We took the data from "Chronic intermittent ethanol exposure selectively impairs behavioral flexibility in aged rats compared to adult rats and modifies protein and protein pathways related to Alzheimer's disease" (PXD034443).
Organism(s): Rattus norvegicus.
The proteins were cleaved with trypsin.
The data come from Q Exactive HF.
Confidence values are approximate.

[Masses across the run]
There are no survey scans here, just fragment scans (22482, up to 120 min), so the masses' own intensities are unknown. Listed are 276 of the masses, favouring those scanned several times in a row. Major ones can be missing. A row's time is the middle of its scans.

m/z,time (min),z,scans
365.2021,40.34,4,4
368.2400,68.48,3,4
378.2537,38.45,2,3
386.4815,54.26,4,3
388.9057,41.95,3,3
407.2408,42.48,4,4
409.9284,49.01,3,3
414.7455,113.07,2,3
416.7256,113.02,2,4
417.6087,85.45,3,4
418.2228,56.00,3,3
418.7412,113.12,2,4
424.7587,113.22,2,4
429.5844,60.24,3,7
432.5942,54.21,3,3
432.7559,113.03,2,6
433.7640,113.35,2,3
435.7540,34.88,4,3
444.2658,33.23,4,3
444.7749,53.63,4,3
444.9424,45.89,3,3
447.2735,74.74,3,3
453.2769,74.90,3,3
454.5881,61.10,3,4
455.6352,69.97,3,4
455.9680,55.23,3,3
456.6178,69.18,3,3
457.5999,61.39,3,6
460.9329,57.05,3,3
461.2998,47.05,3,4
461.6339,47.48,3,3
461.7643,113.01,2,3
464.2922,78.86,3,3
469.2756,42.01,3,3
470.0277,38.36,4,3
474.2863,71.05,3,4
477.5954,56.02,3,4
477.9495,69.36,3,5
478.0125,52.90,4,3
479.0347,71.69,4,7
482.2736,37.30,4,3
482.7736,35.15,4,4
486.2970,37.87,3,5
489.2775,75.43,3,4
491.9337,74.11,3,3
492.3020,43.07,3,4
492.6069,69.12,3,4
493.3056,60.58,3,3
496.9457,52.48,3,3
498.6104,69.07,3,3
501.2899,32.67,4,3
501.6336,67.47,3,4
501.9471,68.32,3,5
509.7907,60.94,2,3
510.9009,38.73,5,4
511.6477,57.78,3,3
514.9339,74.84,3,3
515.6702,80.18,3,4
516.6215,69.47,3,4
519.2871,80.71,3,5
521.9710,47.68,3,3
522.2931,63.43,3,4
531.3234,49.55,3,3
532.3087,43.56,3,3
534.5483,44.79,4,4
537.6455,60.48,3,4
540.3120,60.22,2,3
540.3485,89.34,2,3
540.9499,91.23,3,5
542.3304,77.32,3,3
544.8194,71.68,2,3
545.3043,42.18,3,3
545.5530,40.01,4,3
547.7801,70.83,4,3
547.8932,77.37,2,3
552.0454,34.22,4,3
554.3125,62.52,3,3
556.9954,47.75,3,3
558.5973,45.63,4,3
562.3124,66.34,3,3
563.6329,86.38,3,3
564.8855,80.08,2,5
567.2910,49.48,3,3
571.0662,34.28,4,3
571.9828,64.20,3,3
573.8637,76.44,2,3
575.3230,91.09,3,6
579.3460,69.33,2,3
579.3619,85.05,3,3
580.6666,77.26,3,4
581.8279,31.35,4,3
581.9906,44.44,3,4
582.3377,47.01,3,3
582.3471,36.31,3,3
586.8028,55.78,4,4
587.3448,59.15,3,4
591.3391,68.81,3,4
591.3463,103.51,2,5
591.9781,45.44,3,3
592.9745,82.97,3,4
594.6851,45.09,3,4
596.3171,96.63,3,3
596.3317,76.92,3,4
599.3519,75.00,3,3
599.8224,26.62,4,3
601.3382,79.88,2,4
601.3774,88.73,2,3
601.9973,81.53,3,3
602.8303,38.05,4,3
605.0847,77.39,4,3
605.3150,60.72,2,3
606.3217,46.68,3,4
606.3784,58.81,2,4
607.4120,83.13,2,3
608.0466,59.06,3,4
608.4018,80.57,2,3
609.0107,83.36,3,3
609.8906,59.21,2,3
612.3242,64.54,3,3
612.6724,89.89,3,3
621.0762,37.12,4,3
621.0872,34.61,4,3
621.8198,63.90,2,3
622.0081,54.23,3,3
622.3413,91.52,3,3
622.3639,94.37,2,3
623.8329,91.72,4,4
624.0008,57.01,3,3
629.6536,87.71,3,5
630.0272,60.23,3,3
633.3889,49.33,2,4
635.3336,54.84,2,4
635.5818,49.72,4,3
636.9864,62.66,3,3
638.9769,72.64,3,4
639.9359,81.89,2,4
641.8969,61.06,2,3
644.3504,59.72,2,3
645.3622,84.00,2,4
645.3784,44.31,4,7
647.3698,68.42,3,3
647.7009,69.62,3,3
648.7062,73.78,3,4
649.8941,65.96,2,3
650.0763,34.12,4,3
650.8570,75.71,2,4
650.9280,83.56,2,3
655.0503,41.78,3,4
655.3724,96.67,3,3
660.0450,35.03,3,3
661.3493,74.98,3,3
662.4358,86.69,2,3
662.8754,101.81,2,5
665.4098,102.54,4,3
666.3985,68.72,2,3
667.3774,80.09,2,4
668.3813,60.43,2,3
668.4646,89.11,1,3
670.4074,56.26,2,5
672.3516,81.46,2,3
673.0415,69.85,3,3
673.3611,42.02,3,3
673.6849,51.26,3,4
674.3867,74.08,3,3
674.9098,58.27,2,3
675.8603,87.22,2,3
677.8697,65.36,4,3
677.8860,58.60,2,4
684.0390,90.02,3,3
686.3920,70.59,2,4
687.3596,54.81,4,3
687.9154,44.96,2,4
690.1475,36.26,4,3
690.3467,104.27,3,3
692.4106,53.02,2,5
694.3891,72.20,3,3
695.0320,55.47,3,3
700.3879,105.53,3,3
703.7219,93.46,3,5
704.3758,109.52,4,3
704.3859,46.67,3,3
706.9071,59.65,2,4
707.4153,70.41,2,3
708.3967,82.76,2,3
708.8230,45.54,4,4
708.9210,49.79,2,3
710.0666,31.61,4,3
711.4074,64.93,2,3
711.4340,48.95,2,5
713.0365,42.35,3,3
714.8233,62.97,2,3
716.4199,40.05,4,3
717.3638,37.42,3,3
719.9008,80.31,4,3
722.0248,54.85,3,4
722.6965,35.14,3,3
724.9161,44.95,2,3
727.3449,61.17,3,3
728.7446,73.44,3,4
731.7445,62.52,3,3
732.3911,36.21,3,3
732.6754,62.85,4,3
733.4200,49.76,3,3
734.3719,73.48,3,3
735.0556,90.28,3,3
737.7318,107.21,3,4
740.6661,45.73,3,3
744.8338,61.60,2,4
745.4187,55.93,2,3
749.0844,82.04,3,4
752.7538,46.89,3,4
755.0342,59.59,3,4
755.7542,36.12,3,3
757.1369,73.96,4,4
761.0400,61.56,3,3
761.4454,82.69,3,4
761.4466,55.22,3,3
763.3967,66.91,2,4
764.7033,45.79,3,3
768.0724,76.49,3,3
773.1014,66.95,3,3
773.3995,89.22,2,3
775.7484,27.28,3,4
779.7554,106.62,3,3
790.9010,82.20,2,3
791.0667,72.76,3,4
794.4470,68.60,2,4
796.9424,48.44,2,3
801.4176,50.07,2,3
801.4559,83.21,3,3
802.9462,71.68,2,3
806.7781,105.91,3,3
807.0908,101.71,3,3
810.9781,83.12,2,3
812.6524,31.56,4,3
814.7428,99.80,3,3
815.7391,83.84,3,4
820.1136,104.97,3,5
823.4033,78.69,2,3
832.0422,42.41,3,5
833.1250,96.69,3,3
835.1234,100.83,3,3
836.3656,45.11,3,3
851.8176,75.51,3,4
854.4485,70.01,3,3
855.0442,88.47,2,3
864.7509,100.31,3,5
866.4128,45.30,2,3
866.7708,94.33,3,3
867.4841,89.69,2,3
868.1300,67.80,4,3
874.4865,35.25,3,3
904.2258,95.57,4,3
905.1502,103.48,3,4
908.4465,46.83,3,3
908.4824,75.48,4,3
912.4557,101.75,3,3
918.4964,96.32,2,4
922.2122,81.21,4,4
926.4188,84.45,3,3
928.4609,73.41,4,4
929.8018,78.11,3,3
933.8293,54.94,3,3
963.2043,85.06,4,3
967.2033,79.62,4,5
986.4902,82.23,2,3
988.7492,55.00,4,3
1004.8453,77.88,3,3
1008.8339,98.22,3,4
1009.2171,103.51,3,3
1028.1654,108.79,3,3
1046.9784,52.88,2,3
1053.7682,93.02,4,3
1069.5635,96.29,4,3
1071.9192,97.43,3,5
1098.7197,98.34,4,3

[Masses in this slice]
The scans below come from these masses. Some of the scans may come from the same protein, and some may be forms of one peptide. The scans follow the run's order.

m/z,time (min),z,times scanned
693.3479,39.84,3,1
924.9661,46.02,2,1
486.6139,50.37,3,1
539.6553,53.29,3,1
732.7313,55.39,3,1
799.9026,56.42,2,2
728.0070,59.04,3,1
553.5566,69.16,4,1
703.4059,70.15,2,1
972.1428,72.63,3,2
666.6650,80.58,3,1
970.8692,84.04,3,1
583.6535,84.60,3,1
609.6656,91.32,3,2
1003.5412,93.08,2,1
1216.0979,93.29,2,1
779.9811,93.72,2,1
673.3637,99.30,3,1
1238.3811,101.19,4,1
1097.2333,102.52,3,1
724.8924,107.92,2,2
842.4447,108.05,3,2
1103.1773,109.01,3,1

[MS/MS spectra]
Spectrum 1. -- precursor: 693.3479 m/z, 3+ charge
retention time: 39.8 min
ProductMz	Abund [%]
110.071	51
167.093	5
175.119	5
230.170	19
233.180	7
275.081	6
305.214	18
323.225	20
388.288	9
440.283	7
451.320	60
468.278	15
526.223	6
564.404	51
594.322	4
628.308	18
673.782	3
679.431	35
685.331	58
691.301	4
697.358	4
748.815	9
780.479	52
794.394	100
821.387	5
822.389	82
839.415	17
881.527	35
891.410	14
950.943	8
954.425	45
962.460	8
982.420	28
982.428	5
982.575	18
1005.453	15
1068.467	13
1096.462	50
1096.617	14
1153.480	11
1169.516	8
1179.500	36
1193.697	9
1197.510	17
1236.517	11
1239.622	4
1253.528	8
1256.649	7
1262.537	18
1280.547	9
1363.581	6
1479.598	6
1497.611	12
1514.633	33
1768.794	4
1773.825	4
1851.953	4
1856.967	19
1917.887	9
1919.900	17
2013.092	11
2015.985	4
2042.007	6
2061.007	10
Interpreted peaks:
110.071 → imm(H)
275.081 → internal-C(+57.02)N
305.214 → whole tag
440.283 → a_1+
451.320 → y_1+
468.278 → b_1+
564.404 → y_2+
628.308 → b_2+
679.431 → y_3+
685.331 → b_3+
691.301 → b_9-H2O++
697.358 → y_9++
748.815 → b_10-H2O++
780.479 → y_4+
794.394 → a_4+
822.389 → b_4+
881.527 → y_5+
954.425 → a_5+
982.420 → b_5+
982.575 → y_6+
1068.467 → a_6+
1096.462 → b_6+
1096.617 → y_7+
1169.516 → a_7+
1179.500 → b_7-H2O+
1197.510 → b_7+
1239.622 → y_8-NH3+
1256.649 → y_8+
1280.547 → b_8-H2O+
1497.611 → b_10-NH3+
1514.633 → b_10+
Best match: (+304.21)-YC(+57.02)GHC(+57.02)NTTTDIK(+304.21)
How sure: 0.99

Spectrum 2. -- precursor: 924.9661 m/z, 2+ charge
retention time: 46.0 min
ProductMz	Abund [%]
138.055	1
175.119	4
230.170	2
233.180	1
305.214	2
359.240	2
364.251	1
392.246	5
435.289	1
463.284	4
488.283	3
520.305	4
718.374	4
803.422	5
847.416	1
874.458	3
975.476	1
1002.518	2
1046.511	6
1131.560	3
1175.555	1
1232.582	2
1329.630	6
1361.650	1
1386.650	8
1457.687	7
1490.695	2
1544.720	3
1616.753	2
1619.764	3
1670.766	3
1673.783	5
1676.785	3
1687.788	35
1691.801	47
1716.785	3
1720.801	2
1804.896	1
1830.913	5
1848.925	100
Interpreted peaks:
175.119 → y_1+
305.214 → whole tag
359.240 → y_3+
364.251 → a_1+
392.246 → b_1+
435.289 → a_2+
463.284 → b_2+
488.283 → y_4+
520.305 → b_3+
718.374 → y_6+
803.422 → b_6+
847.416 → y_7+
874.458 → b_7+
975.476 → y_8+
1002.518 → b_8+
1046.511 → y_9+
1131.560 → b_9+
1175.555 → y_10+
1232.582 → y_11+
1329.630 → y_12+
1361.650 → b_11+
1386.650 → y_13+
1457.687 → y_14+
1490.695 → b_12+
1848.925 → precursor+
Best match: (+304.21)-SAGPGEAQETEELAR
How sure: 0.99

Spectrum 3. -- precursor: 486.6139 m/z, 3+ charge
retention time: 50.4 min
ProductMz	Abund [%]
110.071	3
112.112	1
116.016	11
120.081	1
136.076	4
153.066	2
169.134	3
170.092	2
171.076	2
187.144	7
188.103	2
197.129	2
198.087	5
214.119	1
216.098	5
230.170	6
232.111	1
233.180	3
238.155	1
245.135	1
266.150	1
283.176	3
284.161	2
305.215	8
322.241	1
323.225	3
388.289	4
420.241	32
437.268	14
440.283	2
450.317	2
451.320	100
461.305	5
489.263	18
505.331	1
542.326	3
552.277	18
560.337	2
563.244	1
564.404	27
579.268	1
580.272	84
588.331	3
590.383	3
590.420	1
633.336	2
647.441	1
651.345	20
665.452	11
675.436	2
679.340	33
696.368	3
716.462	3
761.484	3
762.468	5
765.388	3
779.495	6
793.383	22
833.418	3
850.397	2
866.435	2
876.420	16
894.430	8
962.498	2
Interpreted peaks:
188.103 → internal-NT-CO
198.087 → internal-NT-H2O
214.119 → internal-VN
216.098 → internal-NT
305.215 → whole tag
420.241 → b_1+
451.320 → y_1+
552.277 → a_2+
564.404 → y_2+
580.272 → b_2+
647.441 → y_3-H2O+
651.345 → a_3+
665.452 → y_3+
679.340 → b_3+
761.484 → y_4-H2O+
762.468 → y_4-NH3+
765.388 → a_4+
779.495 → y_4+
793.383 → b_4+
866.435 → a_5+
876.420 → b_5-H2O+
894.430 → b_5+
Best match: (+304.21)-DC(+57.02)VNTIK(+304.21)
How sure: 0.99

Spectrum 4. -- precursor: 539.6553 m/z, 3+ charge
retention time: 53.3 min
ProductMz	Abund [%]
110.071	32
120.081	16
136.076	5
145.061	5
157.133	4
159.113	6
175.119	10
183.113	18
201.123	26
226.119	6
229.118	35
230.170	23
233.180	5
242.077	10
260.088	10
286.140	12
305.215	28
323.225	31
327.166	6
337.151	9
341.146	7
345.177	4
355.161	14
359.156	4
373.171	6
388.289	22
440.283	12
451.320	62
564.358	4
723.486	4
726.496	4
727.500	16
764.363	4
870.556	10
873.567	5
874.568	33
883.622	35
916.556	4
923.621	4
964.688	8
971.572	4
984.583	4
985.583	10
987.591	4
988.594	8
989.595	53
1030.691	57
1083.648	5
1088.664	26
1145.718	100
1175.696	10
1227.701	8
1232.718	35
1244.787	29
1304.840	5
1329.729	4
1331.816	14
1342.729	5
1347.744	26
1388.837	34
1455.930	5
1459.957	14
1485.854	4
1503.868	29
Interpreted peaks:
120.081 → imm(F)
145.061 → internal-GS
201.123 → a_2+
229.118 → b_2+
242.077 → internal-DGS-H2O
260.088 → internal-DGS
286.140 → b_3+
305.215 → whole tag
345.177 → a_4+
355.161 → b_4-H2O+
359.156 → internal-DGSV
373.171 → b_4+
451.320 → y_1+
564.358 → y_4-H2O++
883.622 → y_2+
1030.691 → y_3+
1145.718 → y_4+
1244.787 → y_5+
1331.816 → y_6+
1388.837 → y_7+
1485.854 → y_8-H2O+
1503.868 → y_8+
Best match: LDGSVDFK(+304.21)K(+304.21)
How sure: 0.99

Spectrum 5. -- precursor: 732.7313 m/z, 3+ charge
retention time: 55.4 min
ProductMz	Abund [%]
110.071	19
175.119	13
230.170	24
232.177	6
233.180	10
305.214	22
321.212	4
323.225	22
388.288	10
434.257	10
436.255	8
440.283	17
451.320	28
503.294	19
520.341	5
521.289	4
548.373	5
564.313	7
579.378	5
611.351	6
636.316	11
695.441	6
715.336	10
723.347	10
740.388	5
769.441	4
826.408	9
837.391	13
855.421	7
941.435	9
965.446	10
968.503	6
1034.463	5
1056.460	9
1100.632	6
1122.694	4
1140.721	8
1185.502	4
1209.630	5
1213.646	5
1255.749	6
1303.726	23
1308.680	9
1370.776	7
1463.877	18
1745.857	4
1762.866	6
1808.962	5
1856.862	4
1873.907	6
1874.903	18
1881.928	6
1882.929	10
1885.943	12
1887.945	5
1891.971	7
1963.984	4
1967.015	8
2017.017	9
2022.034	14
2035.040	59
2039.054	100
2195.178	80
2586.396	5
Interpreted peaks:
305.214 → whole tag
436.255 → b_1+
451.320 → y_1+
564.313 → b_2+
579.378 → y_2+
826.408 → b_4+
941.435 → b_5+
1056.460 → b_6+
1140.721 → y_4+
1185.502 → b_7+
1255.749 → y_5+
1370.776 → y_6+
1745.857 → b_9+
Best match: (+304.21)-MQFDDDEK(+304.21)QK(+304.21)
How sure: 0.90

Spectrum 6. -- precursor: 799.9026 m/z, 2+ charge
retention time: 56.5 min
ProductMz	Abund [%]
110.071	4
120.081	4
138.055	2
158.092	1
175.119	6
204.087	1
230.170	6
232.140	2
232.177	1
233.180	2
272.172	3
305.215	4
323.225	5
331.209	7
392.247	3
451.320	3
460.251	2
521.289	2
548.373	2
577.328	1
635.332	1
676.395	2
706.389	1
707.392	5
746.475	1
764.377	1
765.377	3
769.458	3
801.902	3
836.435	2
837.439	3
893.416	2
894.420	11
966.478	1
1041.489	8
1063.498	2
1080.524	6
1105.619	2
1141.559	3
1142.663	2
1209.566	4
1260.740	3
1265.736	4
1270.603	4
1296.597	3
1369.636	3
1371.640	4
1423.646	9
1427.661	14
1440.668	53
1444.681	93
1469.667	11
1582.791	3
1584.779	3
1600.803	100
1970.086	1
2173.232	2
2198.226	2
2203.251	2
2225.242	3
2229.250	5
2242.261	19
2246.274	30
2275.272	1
Interpreted peaks:
120.081 → imm(F)
158.092 → y_1-NH3+
175.119 → y_1+
232.140 → y_2+
305.215 → whole tag
331.209 → y_3+
392.247 → b_1+
460.251 → y_4+
521.289 → b_2+
635.332 → b_3+
706.389 → y_6+
764.377 → b_4+
893.416 → b_5+
Best match: (+304.21)-SENEEFVEVGR
How sure: 0.90

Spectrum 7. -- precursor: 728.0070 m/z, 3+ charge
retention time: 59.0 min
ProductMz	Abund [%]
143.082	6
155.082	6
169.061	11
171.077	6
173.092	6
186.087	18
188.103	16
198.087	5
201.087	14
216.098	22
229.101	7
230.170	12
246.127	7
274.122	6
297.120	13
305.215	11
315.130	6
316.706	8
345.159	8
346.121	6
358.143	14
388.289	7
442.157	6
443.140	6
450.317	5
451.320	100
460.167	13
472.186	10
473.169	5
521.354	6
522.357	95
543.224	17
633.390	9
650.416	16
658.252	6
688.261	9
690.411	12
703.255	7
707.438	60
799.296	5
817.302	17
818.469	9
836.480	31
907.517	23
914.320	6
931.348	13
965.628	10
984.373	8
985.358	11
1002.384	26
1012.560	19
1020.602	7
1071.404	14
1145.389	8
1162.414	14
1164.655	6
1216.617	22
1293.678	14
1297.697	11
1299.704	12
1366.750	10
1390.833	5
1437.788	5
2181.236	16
Interpreted peaks:
173.092 → internal-AE-CO
186.087 → internal-NA
188.103 → a_2+
198.087 → b_2-H2O+
201.087 → internal-AE
216.098 → b_2+
229.101 → internal-PM
246.127 → internal-C(+57.02)L-CO
274.122 → internal-C(+57.02)L
297.120 → internal-ENA-H2O
305.215 → whole tag
315.130 → internal-ENA
345.159 → internal-AC(+57.02)L
358.143 → internal-PME
442.157 → b_4-H2O+
443.140 → b_4-NH3+
451.320 → y_1+
460.167 → b_4+
472.186 → internal-PMEN
473.169 → internal-EDPM
522.357 → y_2+
543.224 → internal-PMENA
633.390 → y_3-NH3+
650.416 → y_3+
688.261 → b_6+
690.411 → y_4-NH3+
703.255 → internal-PMENAC(+57.02)
707.438 → y_4+
799.296 → b_7-H2O+
817.302 → b_7+
818.469 → y_5-H2O+
836.480 → y_5+
907.517 → y_6+
914.320 → b_8-NH3+
931.348 → b_8+
984.373 → b_9-H2O+
985.358 → b_9-NH3+
1002.384 → b_9+
1020.602 → y_7+
1145.389 → b_10-NH3+
1162.414 → b_10+
Best match: NTEDPMENAC(+57.02)LAEGQAK(+304.21)
How sure: 0.99

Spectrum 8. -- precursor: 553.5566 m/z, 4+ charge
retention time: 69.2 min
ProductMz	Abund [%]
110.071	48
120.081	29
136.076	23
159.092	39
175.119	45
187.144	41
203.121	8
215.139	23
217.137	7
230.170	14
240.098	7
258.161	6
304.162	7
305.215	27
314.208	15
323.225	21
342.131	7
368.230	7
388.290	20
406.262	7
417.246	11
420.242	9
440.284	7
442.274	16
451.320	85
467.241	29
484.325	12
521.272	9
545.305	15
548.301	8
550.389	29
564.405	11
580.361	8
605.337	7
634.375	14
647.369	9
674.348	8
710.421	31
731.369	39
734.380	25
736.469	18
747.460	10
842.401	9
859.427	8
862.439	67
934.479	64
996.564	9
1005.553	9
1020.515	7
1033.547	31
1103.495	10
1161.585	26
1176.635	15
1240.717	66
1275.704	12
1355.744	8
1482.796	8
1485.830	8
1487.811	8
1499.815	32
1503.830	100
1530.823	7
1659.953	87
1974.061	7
Interpreted peaks:
110.071 → imm(H)
136.076 → imm(Y)
159.092 → imm(W)
305.215 → whole tag
442.274 → b_1+
451.320 → y_1+
467.241 → b_5++
550.389 → y_2+
605.337 → b_2+
734.380 → b_3+
736.469 → y_3+
862.439 → b_4+
1161.585 → b_7+
Best match: (+304.21)-HYEQAVEQSVWVK(+304.21)
How sure: 0.99

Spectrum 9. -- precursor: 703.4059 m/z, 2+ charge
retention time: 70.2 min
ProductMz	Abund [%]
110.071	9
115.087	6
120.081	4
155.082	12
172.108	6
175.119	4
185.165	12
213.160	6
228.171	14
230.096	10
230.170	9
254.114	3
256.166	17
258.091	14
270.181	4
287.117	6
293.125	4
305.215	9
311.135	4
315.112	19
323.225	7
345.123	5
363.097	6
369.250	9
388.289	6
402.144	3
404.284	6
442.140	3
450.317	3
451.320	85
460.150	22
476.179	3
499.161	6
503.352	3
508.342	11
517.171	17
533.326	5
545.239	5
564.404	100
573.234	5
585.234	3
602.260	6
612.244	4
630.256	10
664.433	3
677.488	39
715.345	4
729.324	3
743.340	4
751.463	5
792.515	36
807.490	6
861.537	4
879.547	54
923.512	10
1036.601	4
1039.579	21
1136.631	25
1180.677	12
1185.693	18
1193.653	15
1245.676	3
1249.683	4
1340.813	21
Interpreted peaks:
155.082 → internal-GP
185.165 → a_2+
213.160 → b_2+
230.096 → internal-PC(+57.02)-CO
258.091 → internal-PC(+57.02)
270.181 → b_3+
305.215 → whole tag
315.112 → internal-GPC(+57.02)
345.123 → internal-PC(+57.02)S
363.097 → internal-C(+57.02)SD
402.144 → internal-GPC(+57.02)S
451.320 → y_1+
460.150 → internal-PC(+57.02)SD
476.179 → internal-C(+57.02)SDI
564.404 → y_2+
573.234 → internal-PC(+57.02)SDI
677.488 → y_3+
729.324 → b_7+
792.515 → y_4+
861.537 → y_5-H2O+
879.547 → y_5+
1039.579 → y_6+
1136.631 → y_7+
1193.653 → y_8+
Best match: VLGPC(+57.02)SDILK(+304.21)
How sure: 0.99

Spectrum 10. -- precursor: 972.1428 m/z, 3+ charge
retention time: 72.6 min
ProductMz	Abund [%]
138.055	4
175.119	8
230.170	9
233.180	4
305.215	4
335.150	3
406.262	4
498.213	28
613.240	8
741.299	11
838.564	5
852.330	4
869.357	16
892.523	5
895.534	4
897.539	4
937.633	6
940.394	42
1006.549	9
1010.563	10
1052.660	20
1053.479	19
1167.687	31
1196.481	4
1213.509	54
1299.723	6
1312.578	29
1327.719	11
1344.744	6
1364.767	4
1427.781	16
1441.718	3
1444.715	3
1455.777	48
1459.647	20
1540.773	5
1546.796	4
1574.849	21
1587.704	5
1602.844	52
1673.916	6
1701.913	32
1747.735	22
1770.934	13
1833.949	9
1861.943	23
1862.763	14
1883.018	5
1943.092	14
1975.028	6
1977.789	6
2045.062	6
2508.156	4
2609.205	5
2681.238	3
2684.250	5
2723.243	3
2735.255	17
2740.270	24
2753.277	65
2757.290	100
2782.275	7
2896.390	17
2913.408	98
Interpreted peaks:
175.119 → y_1+
305.215 → whole tag
335.150 → y_2+
406.262 → b_1+
498.213 → y_3+
613.240 → y_4+
741.299 → y_5+
838.564 → b_2+
852.330 → y_6-NH3+
869.357 → y_6+
937.633 → b_3+
940.394 → y_7+
1052.660 → b_4+
1053.479 → y_8+
1167.687 → b_5+
1196.481 → y_9-NH3+
1213.509 → y_9+
1299.723 → a_6+
1312.578 → y_10+
1327.719 → b_6+
1427.781 → a_7+
1455.777 → b_7+
1459.647 → y_11+
1574.849 → a_8+
1587.704 → y_12+
1602.844 → b_8+
1673.916 → a_9+
1701.913 → b_9+
1747.735 → y_13+
1833.949 → a_10+
1861.943 → b_10+
1862.763 → y_14+
1975.028 → b_11+
1977.789 → y_15+
Best match: (+304.21)-TK(+304.21)VDDC(+57.02)QFVC(+57.02)IAQQDYC(+57.02)R
How sure: 0.99

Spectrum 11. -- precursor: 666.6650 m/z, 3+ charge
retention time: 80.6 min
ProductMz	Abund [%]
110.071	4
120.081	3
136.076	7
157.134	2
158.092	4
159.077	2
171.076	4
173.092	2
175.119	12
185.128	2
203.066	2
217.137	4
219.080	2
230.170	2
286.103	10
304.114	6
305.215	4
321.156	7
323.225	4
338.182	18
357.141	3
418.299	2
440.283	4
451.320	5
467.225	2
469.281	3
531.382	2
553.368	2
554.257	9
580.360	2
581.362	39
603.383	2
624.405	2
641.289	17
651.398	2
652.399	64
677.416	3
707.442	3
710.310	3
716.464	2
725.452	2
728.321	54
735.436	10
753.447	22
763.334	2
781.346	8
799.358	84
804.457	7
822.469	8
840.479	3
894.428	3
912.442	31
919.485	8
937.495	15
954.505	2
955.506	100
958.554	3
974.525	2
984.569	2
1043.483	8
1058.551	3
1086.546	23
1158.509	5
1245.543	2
Interpreted peaks:
136.076 → imm(Y)
157.134 → internal-LA-CO
158.092 → y_1-NH3+
159.077 → internal-AS
173.092 → internal-AT
175.119 → y_1+
185.128 → internal-LA
203.066 → internal-SD
286.103 → internal-TSD-H2O
304.114 → internal-TSD
305.215 → whole tag
321.156 → y_2-NH3+
338.182 → y_2+
440.283 → a_1+
467.225 → y_3+
553.368 → a_2+
554.257 → y_4+
581.362 → b_2+
624.405 → a_3+
641.289 → y_5+
652.399 → b_3+
710.310 → y_6-H2O+
725.452 → a_4+
728.321 → y_6+
735.436 → b_4-H2O+
753.447 → b_4+
781.346 → y_7-H2O+
799.358 → y_7+
822.469 → b_5-H2O+
840.479 → b_5+
894.428 → y_8-H2O+
912.442 → y_8+
937.495 → b_6-H2O+
955.506 → b_6+
1043.483 → y_9+
1058.551 → a_7+
1086.546 → b_7+
1158.509 → y_10+
1245.543 → y_11+
Best match: (+304.21)-YLATSDMLASSSEYR
How sure: 0.99

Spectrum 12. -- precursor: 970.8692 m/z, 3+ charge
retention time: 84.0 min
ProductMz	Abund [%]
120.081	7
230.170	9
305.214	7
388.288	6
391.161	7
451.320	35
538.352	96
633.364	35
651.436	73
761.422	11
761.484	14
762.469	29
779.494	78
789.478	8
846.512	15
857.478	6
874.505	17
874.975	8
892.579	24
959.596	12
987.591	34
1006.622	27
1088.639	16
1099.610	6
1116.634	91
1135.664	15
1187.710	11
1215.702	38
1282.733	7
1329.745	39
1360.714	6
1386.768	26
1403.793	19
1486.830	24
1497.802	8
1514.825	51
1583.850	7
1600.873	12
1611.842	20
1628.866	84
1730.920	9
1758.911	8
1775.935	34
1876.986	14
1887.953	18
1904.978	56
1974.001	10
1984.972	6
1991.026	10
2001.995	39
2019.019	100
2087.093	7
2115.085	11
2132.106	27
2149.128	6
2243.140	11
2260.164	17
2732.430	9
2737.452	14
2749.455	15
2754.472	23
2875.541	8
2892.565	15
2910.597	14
Interpreted peaks:
120.081 → imm(F)
305.214 → whole tag
391.161 → internal-NFE
451.320 → y_1+
538.352 → y_2+
633.364 → b_3+
651.436 → y_3+
761.422 → b_4+
761.484 → y_4-H2O+
762.469 → y_4-NH3+
779.494 → y_4+
846.512 → a_5+
857.478 → b_5-NH3+
874.505 → b_5+
892.579 → y_5+
959.596 → a_6+
987.591 → b_6+
1006.622 → y_6+
1088.639 → a_7+
1099.610 → b_7-NH3+
1116.634 → b_7+
1135.664 → y_7+
1187.710 → a_8+
1215.702 → b_8+
1282.733 → y_8+
1329.745 → b_9+
1386.768 → b_10+
1486.830 → a_11+
1497.802 → b_11-NH3+
1514.825 → b_11+
1600.873 → a_12+
1611.842 → b_12-NH3+
1628.866 → b_12+
1758.911 → b_13-NH3+
1775.935 → b_13+
1876.986 → a_14+
1887.953 → b_14-NH3+
1904.978 → b_14+
1991.026 → a_15+
2001.995 → b_15-NH3+
2019.019 → b_15+
2115.085 → b_16-NH3+
2132.106 → b_16+
2243.140 → b_17-NH3+
2260.164 → b_17+
2910.597 → precursor+
Best match: (+304.21)-RGDQILEVNGQNFENIQLSK(+304.21)
How sure: 0.99

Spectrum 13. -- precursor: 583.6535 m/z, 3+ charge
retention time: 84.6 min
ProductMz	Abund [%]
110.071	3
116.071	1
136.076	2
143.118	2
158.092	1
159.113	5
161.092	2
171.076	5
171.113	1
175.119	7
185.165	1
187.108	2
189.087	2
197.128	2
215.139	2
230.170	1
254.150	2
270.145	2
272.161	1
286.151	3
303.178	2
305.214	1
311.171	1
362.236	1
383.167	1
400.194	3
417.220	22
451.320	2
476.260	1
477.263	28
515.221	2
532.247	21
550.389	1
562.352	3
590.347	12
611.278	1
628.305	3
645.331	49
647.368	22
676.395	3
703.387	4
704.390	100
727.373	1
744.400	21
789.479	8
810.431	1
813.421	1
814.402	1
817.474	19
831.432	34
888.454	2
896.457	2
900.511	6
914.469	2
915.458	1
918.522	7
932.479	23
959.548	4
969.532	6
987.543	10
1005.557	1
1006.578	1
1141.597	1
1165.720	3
Interpreted peaks:
143.118 → internal-IG-CO
158.092 → y_1-NH3+
159.113 → internal-SV-CO
161.092 → internal-TS-CO
171.076 → internal-TS-H2O
171.113 → internal-IG
175.119 → y_1+
187.108 → internal-SV
189.087 → internal-TS
197.128 → internal-LT-H2O
215.139 → internal-LT
254.150 → internal-GLT-H2O
272.161 → internal-GLT
286.151 → y_2-NH3+
303.178 → y_2+
305.214 → whole tag
362.236 → b_1+
400.194 → y_3-NH3+
417.220 → y_3+
477.263 → b_2+
515.221 → y_4-NH3+
532.247 → y_4+
562.352 → a_3+
590.347 → b_3+
628.305 → y_5-NH3+
645.331 → y_5+
647.368 → b_4+
676.395 → a_5+
704.390 → b_5+
727.373 → y_6-NH3+
744.400 → y_6+
789.479 → a_6+
813.421 → y_7-H2O+
814.402 → y_7-NH3+
817.474 → b_6+
831.432 → y_7+
900.511 → b_7-H2O+
914.469 → y_8-H2O+
915.458 → y_8-NH3+
918.522 → b_7+
932.479 → y_8+
987.543 → b_8-H2O+
1005.557 → b_8+
1141.597 → y_11-H2O+
Best match: (+304.21)-GDIGGLTSVLDNQR
How sure: 0.99

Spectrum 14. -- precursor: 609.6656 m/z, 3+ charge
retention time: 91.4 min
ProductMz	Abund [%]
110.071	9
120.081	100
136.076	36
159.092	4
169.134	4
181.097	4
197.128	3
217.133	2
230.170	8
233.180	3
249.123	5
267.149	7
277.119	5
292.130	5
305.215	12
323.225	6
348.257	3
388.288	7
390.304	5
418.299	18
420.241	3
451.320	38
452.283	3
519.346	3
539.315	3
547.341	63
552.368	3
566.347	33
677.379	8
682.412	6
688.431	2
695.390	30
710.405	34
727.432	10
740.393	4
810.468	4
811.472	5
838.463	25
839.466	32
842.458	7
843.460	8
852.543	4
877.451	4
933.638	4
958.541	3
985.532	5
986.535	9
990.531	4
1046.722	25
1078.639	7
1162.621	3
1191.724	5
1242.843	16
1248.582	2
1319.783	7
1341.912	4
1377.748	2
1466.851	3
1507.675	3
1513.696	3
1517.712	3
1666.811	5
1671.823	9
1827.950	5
Interpreted peaks:
120.081 → imm(F)
136.076 → imm(Y)
249.123 → internal-FE-CO
277.119 → internal-FE
292.130 → internal-YQ
305.215 → whole tag
390.304 → a_1+
418.299 → b_1+
451.320 → y_1+
519.346 → a_2+
547.341 → b_2+
566.347 → y_2+
677.379 → y_3-H2O+
682.412 → a_3+
695.390 → y_3+
710.405 → b_3+
810.468 → a_4+
838.463 → b_4+
842.458 → y_4+
985.532 → b_5+
Best match: (+304.21)-IEYQFFEDK(+304.21)
How sure: 0.99

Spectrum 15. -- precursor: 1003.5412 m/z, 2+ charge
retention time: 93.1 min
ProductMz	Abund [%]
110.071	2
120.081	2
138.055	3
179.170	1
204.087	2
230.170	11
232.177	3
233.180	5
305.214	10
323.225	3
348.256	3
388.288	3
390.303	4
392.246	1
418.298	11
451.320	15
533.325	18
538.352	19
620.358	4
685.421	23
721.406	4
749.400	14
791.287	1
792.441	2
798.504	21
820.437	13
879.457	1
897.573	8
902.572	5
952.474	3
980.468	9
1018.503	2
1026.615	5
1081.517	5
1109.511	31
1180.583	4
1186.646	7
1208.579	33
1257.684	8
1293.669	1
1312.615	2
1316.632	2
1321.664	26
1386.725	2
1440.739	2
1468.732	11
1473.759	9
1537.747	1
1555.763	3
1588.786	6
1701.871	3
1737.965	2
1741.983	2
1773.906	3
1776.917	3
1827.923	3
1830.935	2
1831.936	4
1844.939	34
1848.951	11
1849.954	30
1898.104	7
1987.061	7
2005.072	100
Interpreted peaks:
120.081 → imm(F)
305.214 → whole tag
390.303 → a_1+
418.298 → b_1+
451.320 → y_1+
533.325 → b_2+
538.352 → y_2+
620.358 → b_3+
685.421 → y_3+
721.406 → a_4+
749.400 → b_4+
792.441 → a_5+
798.504 → y_4+
820.437 → b_5+
897.573 → y_5+
952.474 → a_6+
980.468 → b_6+
1026.615 → y_6+
1081.517 → a_7+
1109.511 → b_7+
1180.583 → a_8+
1186.646 → y_7+
1208.579 → b_8+
1257.684 → y_8+
1293.669 → a_9+
1321.664 → b_9+
1386.725 → y_9+
1440.739 → a_10+
1468.732 → b_10+
1473.759 → y_10+
1537.747 → b_11-H2O+
1555.763 → b_11+
1588.786 → y_11+
Best match: (+304.21)-LDSEAC(+57.02)EVLFSK(+304.21)
How sure: 0.99

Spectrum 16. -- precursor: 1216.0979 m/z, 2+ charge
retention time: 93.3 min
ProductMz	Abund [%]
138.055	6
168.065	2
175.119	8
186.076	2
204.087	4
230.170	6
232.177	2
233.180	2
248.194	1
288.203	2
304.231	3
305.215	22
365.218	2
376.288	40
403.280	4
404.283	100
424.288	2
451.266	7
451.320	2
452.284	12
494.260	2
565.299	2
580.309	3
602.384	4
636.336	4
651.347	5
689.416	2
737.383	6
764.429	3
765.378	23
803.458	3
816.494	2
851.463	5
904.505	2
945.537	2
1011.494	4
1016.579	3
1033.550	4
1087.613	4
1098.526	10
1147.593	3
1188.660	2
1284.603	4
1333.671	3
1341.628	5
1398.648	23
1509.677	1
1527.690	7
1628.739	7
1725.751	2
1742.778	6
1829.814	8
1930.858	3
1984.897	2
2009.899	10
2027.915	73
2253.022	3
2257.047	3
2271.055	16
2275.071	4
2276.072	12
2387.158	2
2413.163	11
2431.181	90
Interpreted peaks:
175.119 → y_1+
288.203 → y_2+
305.215 → whole tag
376.288 → a_1+
404.283 → b_1+
451.266 → y_3+
580.309 → y_4+
602.384 → b_3+
651.347 → y_5+
689.416 → b_4+
764.429 → y_6+
803.458 → b_5+
851.463 → y_7+
904.505 → b_6+
1011.494 → y_8+
1033.550 → b_7+
1098.526 → y_9+
1147.593 → b_9+
1284.603 → y_10+
1333.671 → b_10+
1341.628 → y_11+
1398.648 → y_12+
1509.677 → y_13-H2O+
1527.690 → y_13+
1628.739 → y_14+
1725.751 → y_15-NH3+
1742.778 → y_15+
1829.814 → y_16+
1930.858 → y_17+
2009.899 → y_18-H2O+
2027.915 → y_18+
2431.181 → precursor+
Best match: (+304.21)-VPTSNTEGGWSC(+57.02)SLAEYIR
How sure: 0.99

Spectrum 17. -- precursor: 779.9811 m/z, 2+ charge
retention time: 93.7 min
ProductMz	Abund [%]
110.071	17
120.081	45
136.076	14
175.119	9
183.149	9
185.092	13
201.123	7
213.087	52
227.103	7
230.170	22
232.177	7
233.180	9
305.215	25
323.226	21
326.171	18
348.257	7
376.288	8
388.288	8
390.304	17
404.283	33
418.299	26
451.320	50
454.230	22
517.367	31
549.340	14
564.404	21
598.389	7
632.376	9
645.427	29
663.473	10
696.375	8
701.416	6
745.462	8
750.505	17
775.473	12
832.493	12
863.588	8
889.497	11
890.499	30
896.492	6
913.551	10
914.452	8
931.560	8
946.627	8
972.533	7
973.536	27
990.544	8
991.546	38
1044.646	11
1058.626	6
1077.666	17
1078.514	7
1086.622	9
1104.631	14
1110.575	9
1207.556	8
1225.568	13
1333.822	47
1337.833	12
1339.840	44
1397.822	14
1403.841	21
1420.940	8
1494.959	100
Interpreted peaks:
305.215 → whole tag
390.304 → a_1+
418.299 → b_1+
451.320 → y_1+
549.340 → b_2+
564.404 → y_2+
632.376 → b_3-CH4SO+
663.473 → y_3+
696.375 → b_3+
745.462 → b_4-CH4SO+
750.505 → y_4+
832.493 → b_5-CH4SO+
863.588 → y_5+
896.492 → b_5+
931.560 → b_6-CH4SO+
946.627 → y_6-CH4SO+
1044.646 → b_7-CH4SO+
1077.666 → y_7-CH4SO+
Best match: (+304.21)-IMM(+15.99)LSVLK(+304.21)
How sure: 0.98

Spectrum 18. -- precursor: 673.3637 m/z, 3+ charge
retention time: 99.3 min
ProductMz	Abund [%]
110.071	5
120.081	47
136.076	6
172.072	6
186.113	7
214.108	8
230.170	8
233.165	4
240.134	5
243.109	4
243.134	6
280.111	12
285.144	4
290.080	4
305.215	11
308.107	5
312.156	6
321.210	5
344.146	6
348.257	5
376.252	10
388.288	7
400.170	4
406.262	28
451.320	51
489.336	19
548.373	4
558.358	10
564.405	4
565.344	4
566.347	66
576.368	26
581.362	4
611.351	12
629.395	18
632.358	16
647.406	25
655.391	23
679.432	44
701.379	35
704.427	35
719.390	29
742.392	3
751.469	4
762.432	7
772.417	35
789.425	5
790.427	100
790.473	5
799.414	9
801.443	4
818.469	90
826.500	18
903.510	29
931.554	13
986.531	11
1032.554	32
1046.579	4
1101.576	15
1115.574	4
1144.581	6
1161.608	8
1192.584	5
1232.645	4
Interpreted peaks:
120.081 → imm(F)
243.134 → internal-LE
280.111 → internal-C(+57.02)F-CO
290.080 → internal-EC(+57.02)
305.215 → whole tag
308.107 → internal-C(+57.02)F
406.262 → b_1+
451.320 → y_1+
566.347 → y_2+
632.358 → b_3+
679.432 → y_3+
701.379 → b_4-H2O+
719.390 → b_4+
762.432 → a_5+
772.417 → b_5-H2O+
790.427 → b_5+
826.500 → y_4+
903.510 → b_6+
986.531 → y_5+
1032.554 → b_7+
1115.574 → y_6+
1192.584 → b_8+
Best match: (+304.21)-TPESALEC(+57.02)FLDK(+304.21)
How sure: 0.99

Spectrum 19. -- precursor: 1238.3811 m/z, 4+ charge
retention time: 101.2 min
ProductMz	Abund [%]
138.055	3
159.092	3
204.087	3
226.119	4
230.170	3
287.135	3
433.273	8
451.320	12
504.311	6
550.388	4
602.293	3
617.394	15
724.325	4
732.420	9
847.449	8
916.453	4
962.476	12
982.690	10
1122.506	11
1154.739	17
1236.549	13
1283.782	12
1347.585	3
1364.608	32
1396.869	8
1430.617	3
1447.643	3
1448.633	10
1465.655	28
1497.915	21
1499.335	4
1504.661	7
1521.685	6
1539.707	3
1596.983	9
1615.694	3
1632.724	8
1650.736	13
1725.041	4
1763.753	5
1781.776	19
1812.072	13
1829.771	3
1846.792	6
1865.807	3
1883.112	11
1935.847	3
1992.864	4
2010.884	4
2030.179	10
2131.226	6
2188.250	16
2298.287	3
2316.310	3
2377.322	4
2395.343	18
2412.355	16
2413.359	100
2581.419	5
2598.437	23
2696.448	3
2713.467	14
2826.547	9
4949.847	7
Interpreted peaks:
159.092 → imm(W)
226.119 → internal-PQ
287.135 → internal-QTG
433.273 → b_1+
451.320 → y_1+
504.311 → b_2+
550.388 → y_2+
602.293 → internal-PQGTFA
617.394 → b_3+
732.420 → b_4+
847.449 → b_5+
962.476 → b_6+
982.690 → y_3+
1122.506 → b_7+
1154.739 → y_5+
1236.549 → b_8+
1283.782 → y_6+
1347.585 → b_9-NH3+
1364.608 → b_9+
1396.869 → y_7+
1447.643 → b_10-H2O+
1448.633 → b_10-NH3+
1465.655 → b_10+
1497.915 → y_8+
1499.335 → y_22++
1504.661 → b_11-H2O+
1596.983 → y_9+
1632.724 → b_12-H2O+
1650.736 → b_12+
1725.041 → y_10+
1763.753 → b_13-H2O+
1781.776 → b_13+
1812.072 → y_11+
1865.807 → b_14-NH3+
1883.112 → y_12+
1935.847 → b_15-H2O+
1992.864 → b_16-H2O+
2010.884 → b_16+
2030.179 → y_13+
2131.226 → y_14+
2188.250 → y_15+
2298.287 → y_16-H2O+
2316.310 → y_16+
2395.343 → y_17-H2O+
2413.359 → y_17+
2581.419 → y_18-H2O+
2696.448 → y_19-H2O+
Best match: (+304.21)-QAIDDDC(+57.02)NQTGQMTAGLLDWPQGTFASQVTLEGDK(+304.21)VK(+304.21)
How sure: 0.99

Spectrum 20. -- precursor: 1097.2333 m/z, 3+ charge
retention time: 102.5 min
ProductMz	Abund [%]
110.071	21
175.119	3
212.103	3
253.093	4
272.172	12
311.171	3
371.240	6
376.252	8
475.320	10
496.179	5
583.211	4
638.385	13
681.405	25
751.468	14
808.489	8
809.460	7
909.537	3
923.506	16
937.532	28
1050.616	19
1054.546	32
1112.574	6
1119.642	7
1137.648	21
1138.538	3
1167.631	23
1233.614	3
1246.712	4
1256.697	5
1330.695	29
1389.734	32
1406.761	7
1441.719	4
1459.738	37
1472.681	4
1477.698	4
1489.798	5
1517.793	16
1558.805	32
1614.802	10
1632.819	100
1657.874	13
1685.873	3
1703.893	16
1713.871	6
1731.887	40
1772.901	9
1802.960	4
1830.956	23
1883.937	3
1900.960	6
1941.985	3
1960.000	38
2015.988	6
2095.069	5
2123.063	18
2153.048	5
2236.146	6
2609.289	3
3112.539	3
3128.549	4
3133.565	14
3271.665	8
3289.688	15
Interpreted peaks:
110.071 → imm(H)
175.119 → y_1+
212.103 → internal-PN
253.093 → internal-HD
272.172 → y_2+
311.171 → internal-PNV
371.240 → y_3+
376.252 → b_1+
475.320 → b_2+
496.179 → internal-HDQD
638.385 → b_3+
681.405 → y_6+
751.468 → b_4+
808.489 → b_5+
809.460 → y_7+
909.537 → a_6+
923.506 → y_8+
937.532 → b_6+
1050.616 → b_7+
1054.546 → y_9+
1119.642 → b_8-H2O+
1137.648 → b_8+
1167.631 → y_10+
1256.697 → b_9-H2O+
1330.695 → y_11+
1389.734 → b_10+
1441.719 → y_12-H2O+
1459.738 → y_12+
1489.798 → a_11+
1517.793 → b_11+
1558.805 → y_13+
1614.802 → b_12-H2O+
1632.819 → b_12+
1657.874 → y_14+
1703.893 → a_13+
1713.871 → b_13-H2O+
1731.887 → b_13+
1772.901 → y_15+
1802.960 → a_14+
1830.956 → b_14+
1883.937 → y_16-NH3+
1900.960 → y_16+
1941.985 → b_15-H2O+
1960.000 → b_15+
2015.988 → y_17+
2095.069 → a_16+
2123.063 → b_16+
2153.048 → y_18+
2236.146 → b_17+
2609.289 → b_20+
3289.688 → precursor+
Best match: (+304.21)-AVYLGELSHDQDVVEYIMNQPNVVPR
How sure: 0.99

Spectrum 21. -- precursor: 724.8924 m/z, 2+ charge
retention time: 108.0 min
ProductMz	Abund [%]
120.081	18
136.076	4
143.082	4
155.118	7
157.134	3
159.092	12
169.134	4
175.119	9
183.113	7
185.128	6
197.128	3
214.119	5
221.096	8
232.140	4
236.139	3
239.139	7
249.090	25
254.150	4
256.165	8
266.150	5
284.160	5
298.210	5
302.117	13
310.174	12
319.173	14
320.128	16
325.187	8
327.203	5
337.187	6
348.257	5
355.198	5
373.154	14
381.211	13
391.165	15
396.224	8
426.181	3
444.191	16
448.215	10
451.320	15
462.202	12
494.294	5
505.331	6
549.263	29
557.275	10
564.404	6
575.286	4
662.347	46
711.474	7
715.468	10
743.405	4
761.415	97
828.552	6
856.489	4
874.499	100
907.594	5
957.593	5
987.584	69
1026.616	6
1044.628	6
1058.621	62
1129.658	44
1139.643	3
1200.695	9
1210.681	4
Interpreted peaks: -
Best match: unassigned

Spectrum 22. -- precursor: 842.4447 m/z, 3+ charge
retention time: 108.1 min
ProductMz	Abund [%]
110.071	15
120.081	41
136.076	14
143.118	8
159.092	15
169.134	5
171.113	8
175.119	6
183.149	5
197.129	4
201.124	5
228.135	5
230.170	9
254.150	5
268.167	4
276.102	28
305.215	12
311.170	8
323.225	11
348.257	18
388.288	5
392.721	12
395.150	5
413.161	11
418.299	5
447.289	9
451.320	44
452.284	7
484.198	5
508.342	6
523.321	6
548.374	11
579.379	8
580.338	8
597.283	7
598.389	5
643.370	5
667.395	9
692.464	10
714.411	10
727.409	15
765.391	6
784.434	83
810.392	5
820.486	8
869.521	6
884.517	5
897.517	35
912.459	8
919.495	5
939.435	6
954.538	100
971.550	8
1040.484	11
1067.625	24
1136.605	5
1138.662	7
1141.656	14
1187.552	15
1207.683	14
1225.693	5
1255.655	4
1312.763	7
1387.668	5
Interpreted peaks:
110.071 → imm(H)
120.081 → imm(F)
143.118 → internal-GI-CO
171.113 → internal-GI
201.124 → internal-SL
228.135 → internal-GIG
276.102 → y_2+
305.215 → whole tag
395.150 → y_3-H2O+
413.161 → y_3+
452.284 → b_1+
484.198 → y_4+
523.321 → b_2+
580.338 → b_3+
597.283 → y_5+
727.409 → b_4+
784.434 → b_5+
810.392 → y_7+
869.521 → a_6+
897.517 → b_6+
939.435 → y_8+
954.538 → b_7+
1040.484 → y_9+
1067.625 → b_8+
1138.662 → b_9+
1187.552 → y_10+
1207.683 → b_10-H2O+
1225.693 → b_10+
1387.668 → y_12+
Best match: (+304.21)-FAGFGIGLASLFTENVLAHPC(+57.02)
How sure: 0.99

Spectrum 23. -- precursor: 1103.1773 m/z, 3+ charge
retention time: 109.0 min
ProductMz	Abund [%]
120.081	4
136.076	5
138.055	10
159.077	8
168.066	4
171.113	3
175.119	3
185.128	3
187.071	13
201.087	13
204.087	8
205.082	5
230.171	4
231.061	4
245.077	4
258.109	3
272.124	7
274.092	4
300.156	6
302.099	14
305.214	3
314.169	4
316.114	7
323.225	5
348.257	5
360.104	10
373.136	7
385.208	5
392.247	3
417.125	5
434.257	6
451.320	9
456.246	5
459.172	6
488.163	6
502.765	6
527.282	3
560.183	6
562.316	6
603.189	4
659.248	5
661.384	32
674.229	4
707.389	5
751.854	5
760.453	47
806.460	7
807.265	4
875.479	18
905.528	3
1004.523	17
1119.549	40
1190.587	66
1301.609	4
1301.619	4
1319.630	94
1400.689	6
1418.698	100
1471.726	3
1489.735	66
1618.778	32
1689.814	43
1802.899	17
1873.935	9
Interpreted peaks:
171.113 → internal-AV
185.128 → internal-AL
187.071 → y_2-H2O+
201.087 → internal-AE
205.082 → y_2+
231.061 → internal-DD
245.077 → internal-DE
258.109 → internal-AGE
272.124 → internal-AEA
300.156 → internal-AEV
302.099 → y_3-H2O+
305.214 → whole tag
314.169 → internal-VVD
316.114 → internal-EDA
360.104 → internal-DED
373.136 → internal-AGED
385.208 → internal-AVVD
417.125 → y_4-H2O+
434.257 → b_1+
459.172 → internal-VDED
488.163 → y_5-H2O+
562.316 → b_3+
603.189 → y_6-H2O+
661.384 → b_4+
760.453 → b_5+
807.265 → y_8+
875.479 → b_6+
1004.523 → b_7+
1119.549 → b_8+
1190.587 → b_9+
1301.619 → b_10-H2O+
1319.630 → b_10+
1400.689 → b_11-H2O+
1418.698 → b_11+
1471.726 → b_12-H2O+
1489.735 → b_12+
1618.778 → b_13+
1689.814 → b_14+
1802.899 → b_15+
1873.935 → b_16+
Best match: (+304.21)-EGAVVDEDAEVAEALAALEAATAGEDADDAD
How sure: 0.99

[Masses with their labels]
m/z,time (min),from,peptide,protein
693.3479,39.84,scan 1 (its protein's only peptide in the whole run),(+304.21)-YC(+57.02)GHC(+57.02)NTTTDIK(+304.21),Wdtc1 (rests on one peptide)
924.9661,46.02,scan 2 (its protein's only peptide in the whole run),(+304.21)-SAGPGEAQETEELAR,Celsr2 (rests on one peptide)
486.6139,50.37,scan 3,(+304.21)-DC(+57.02)VNTIK(+304.21),Slc25a46
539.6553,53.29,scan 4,LDGSVDFK(+304.21)K(+304.21),Fgg
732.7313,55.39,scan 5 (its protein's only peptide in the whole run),(+304.21)-MQFDDDEK(+304.21)QK(+304.21),Ap2s1 (rests on one peptide)
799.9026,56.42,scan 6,(+304.21)-SENEEFVEVGR,Prkar1a
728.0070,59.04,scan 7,NTEDPMENAC(+57.02)LAEGQAK(+304.21),Tecpr1
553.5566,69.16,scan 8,(+304.21)-HYEQAVEQSVWVK(+304.21),Tecpr1
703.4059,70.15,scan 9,VLGPC(+57.02)SDILK(+304.21),Prkar1a
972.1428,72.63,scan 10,(+304.21)-TK(+304.21)VDDC(+57.02)QFVC(+57.02)IAQQDYC(+57.02)R,Rapgef2
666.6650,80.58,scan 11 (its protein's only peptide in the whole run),(+304.21)-YLATSDMLASSSEYR,Ermp1 (rests on one peptide)
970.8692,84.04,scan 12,(+304.21)-RGDQILEVNGQNFENIQLSK(+304.21),Rapgef2
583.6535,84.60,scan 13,(+304.21)-GDIGGLTSVLDNQR,Cacna1e
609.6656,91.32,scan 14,(+304.21)-IEYQFFEDK(+304.21),Uggt1
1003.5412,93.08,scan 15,(+304.21)-LDSEAC(+57.02)EVLFSK(+304.21),Ubr4
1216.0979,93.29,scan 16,(+304.21)-VPTSNTEGGWSC(+57.02)SLAEYIR,Ubr4
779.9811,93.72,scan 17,(+304.21)-IMM(+15.99)LSVLK(+304.21),Uggt1
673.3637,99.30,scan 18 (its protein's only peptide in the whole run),(+304.21)-TPESALEC(+57.02)FLDK(+304.21),Pde8b (rests on one peptide)
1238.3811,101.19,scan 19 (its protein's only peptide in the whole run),(+304.21)-QAIDDDC(+57.02)NQTGQMTAGLLDWPQGTFASQVTLEGDK(+304.21)VK(+304.21),Etfb (rests on one peptide)
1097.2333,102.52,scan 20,(+304.21)-AVYLGELSHDQDVVEYIMNQPNVVPR,Uggt1
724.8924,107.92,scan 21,not assigned,-
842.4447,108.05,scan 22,(+304.21)-FAGFGIGLASLFTENVLAHPC(+57.02),Slc25a46
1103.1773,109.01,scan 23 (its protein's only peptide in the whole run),(+304.21)-EGAVVDEDAEVAEALAALEAATAGEDADDAD,Pgcka1 (rests on one peptide)

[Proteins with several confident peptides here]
- Scans 3 and 22: 2 peptides of Mitochondrial outer membrane protein SLC25A46 (Slc25a46, Q5EB62). These scans cover residues 100-120 and 371-377 of its 418 residues.
- Scans 6 and 9: 2 peptides of cAMP-dependent protein kinase type I-alpha regulatory subunit (Prkar1a, P09456). These scans cover residues 307-317 and 358-367 of its 381 residues.
- Scans 7 and 8: 2 peptides of Tectonin beta-propeller repeat-containing protein 1 (Tecpr1, Q3ZBA0). These scans cover residues 454-470 and 604-616 of its 1166 residues.
- Scans 10 and 12: 2 peptides of Rap guanine nucleotide exchange factor 2 (Rapgef2, F1M386). These scans cover residues 216-233 and 429-448 of its 1496 residues.
- Scans 14, 17 and 20: 3 peptides of UDP-glucose:glycoprotein glucosyltransferase 1 (Uggt1, Q9JLA3). These scans cover residues 669-694, 964-972 and 1273-1280 of its 1551 residues.
- Scans 15 and 16: 2 peptides of E3 ubiquitin-protein ligase UBR4 (Ubr4, Q2TL32). These scans cover residues 950-961 and 5121-5139 of its 5194 residues.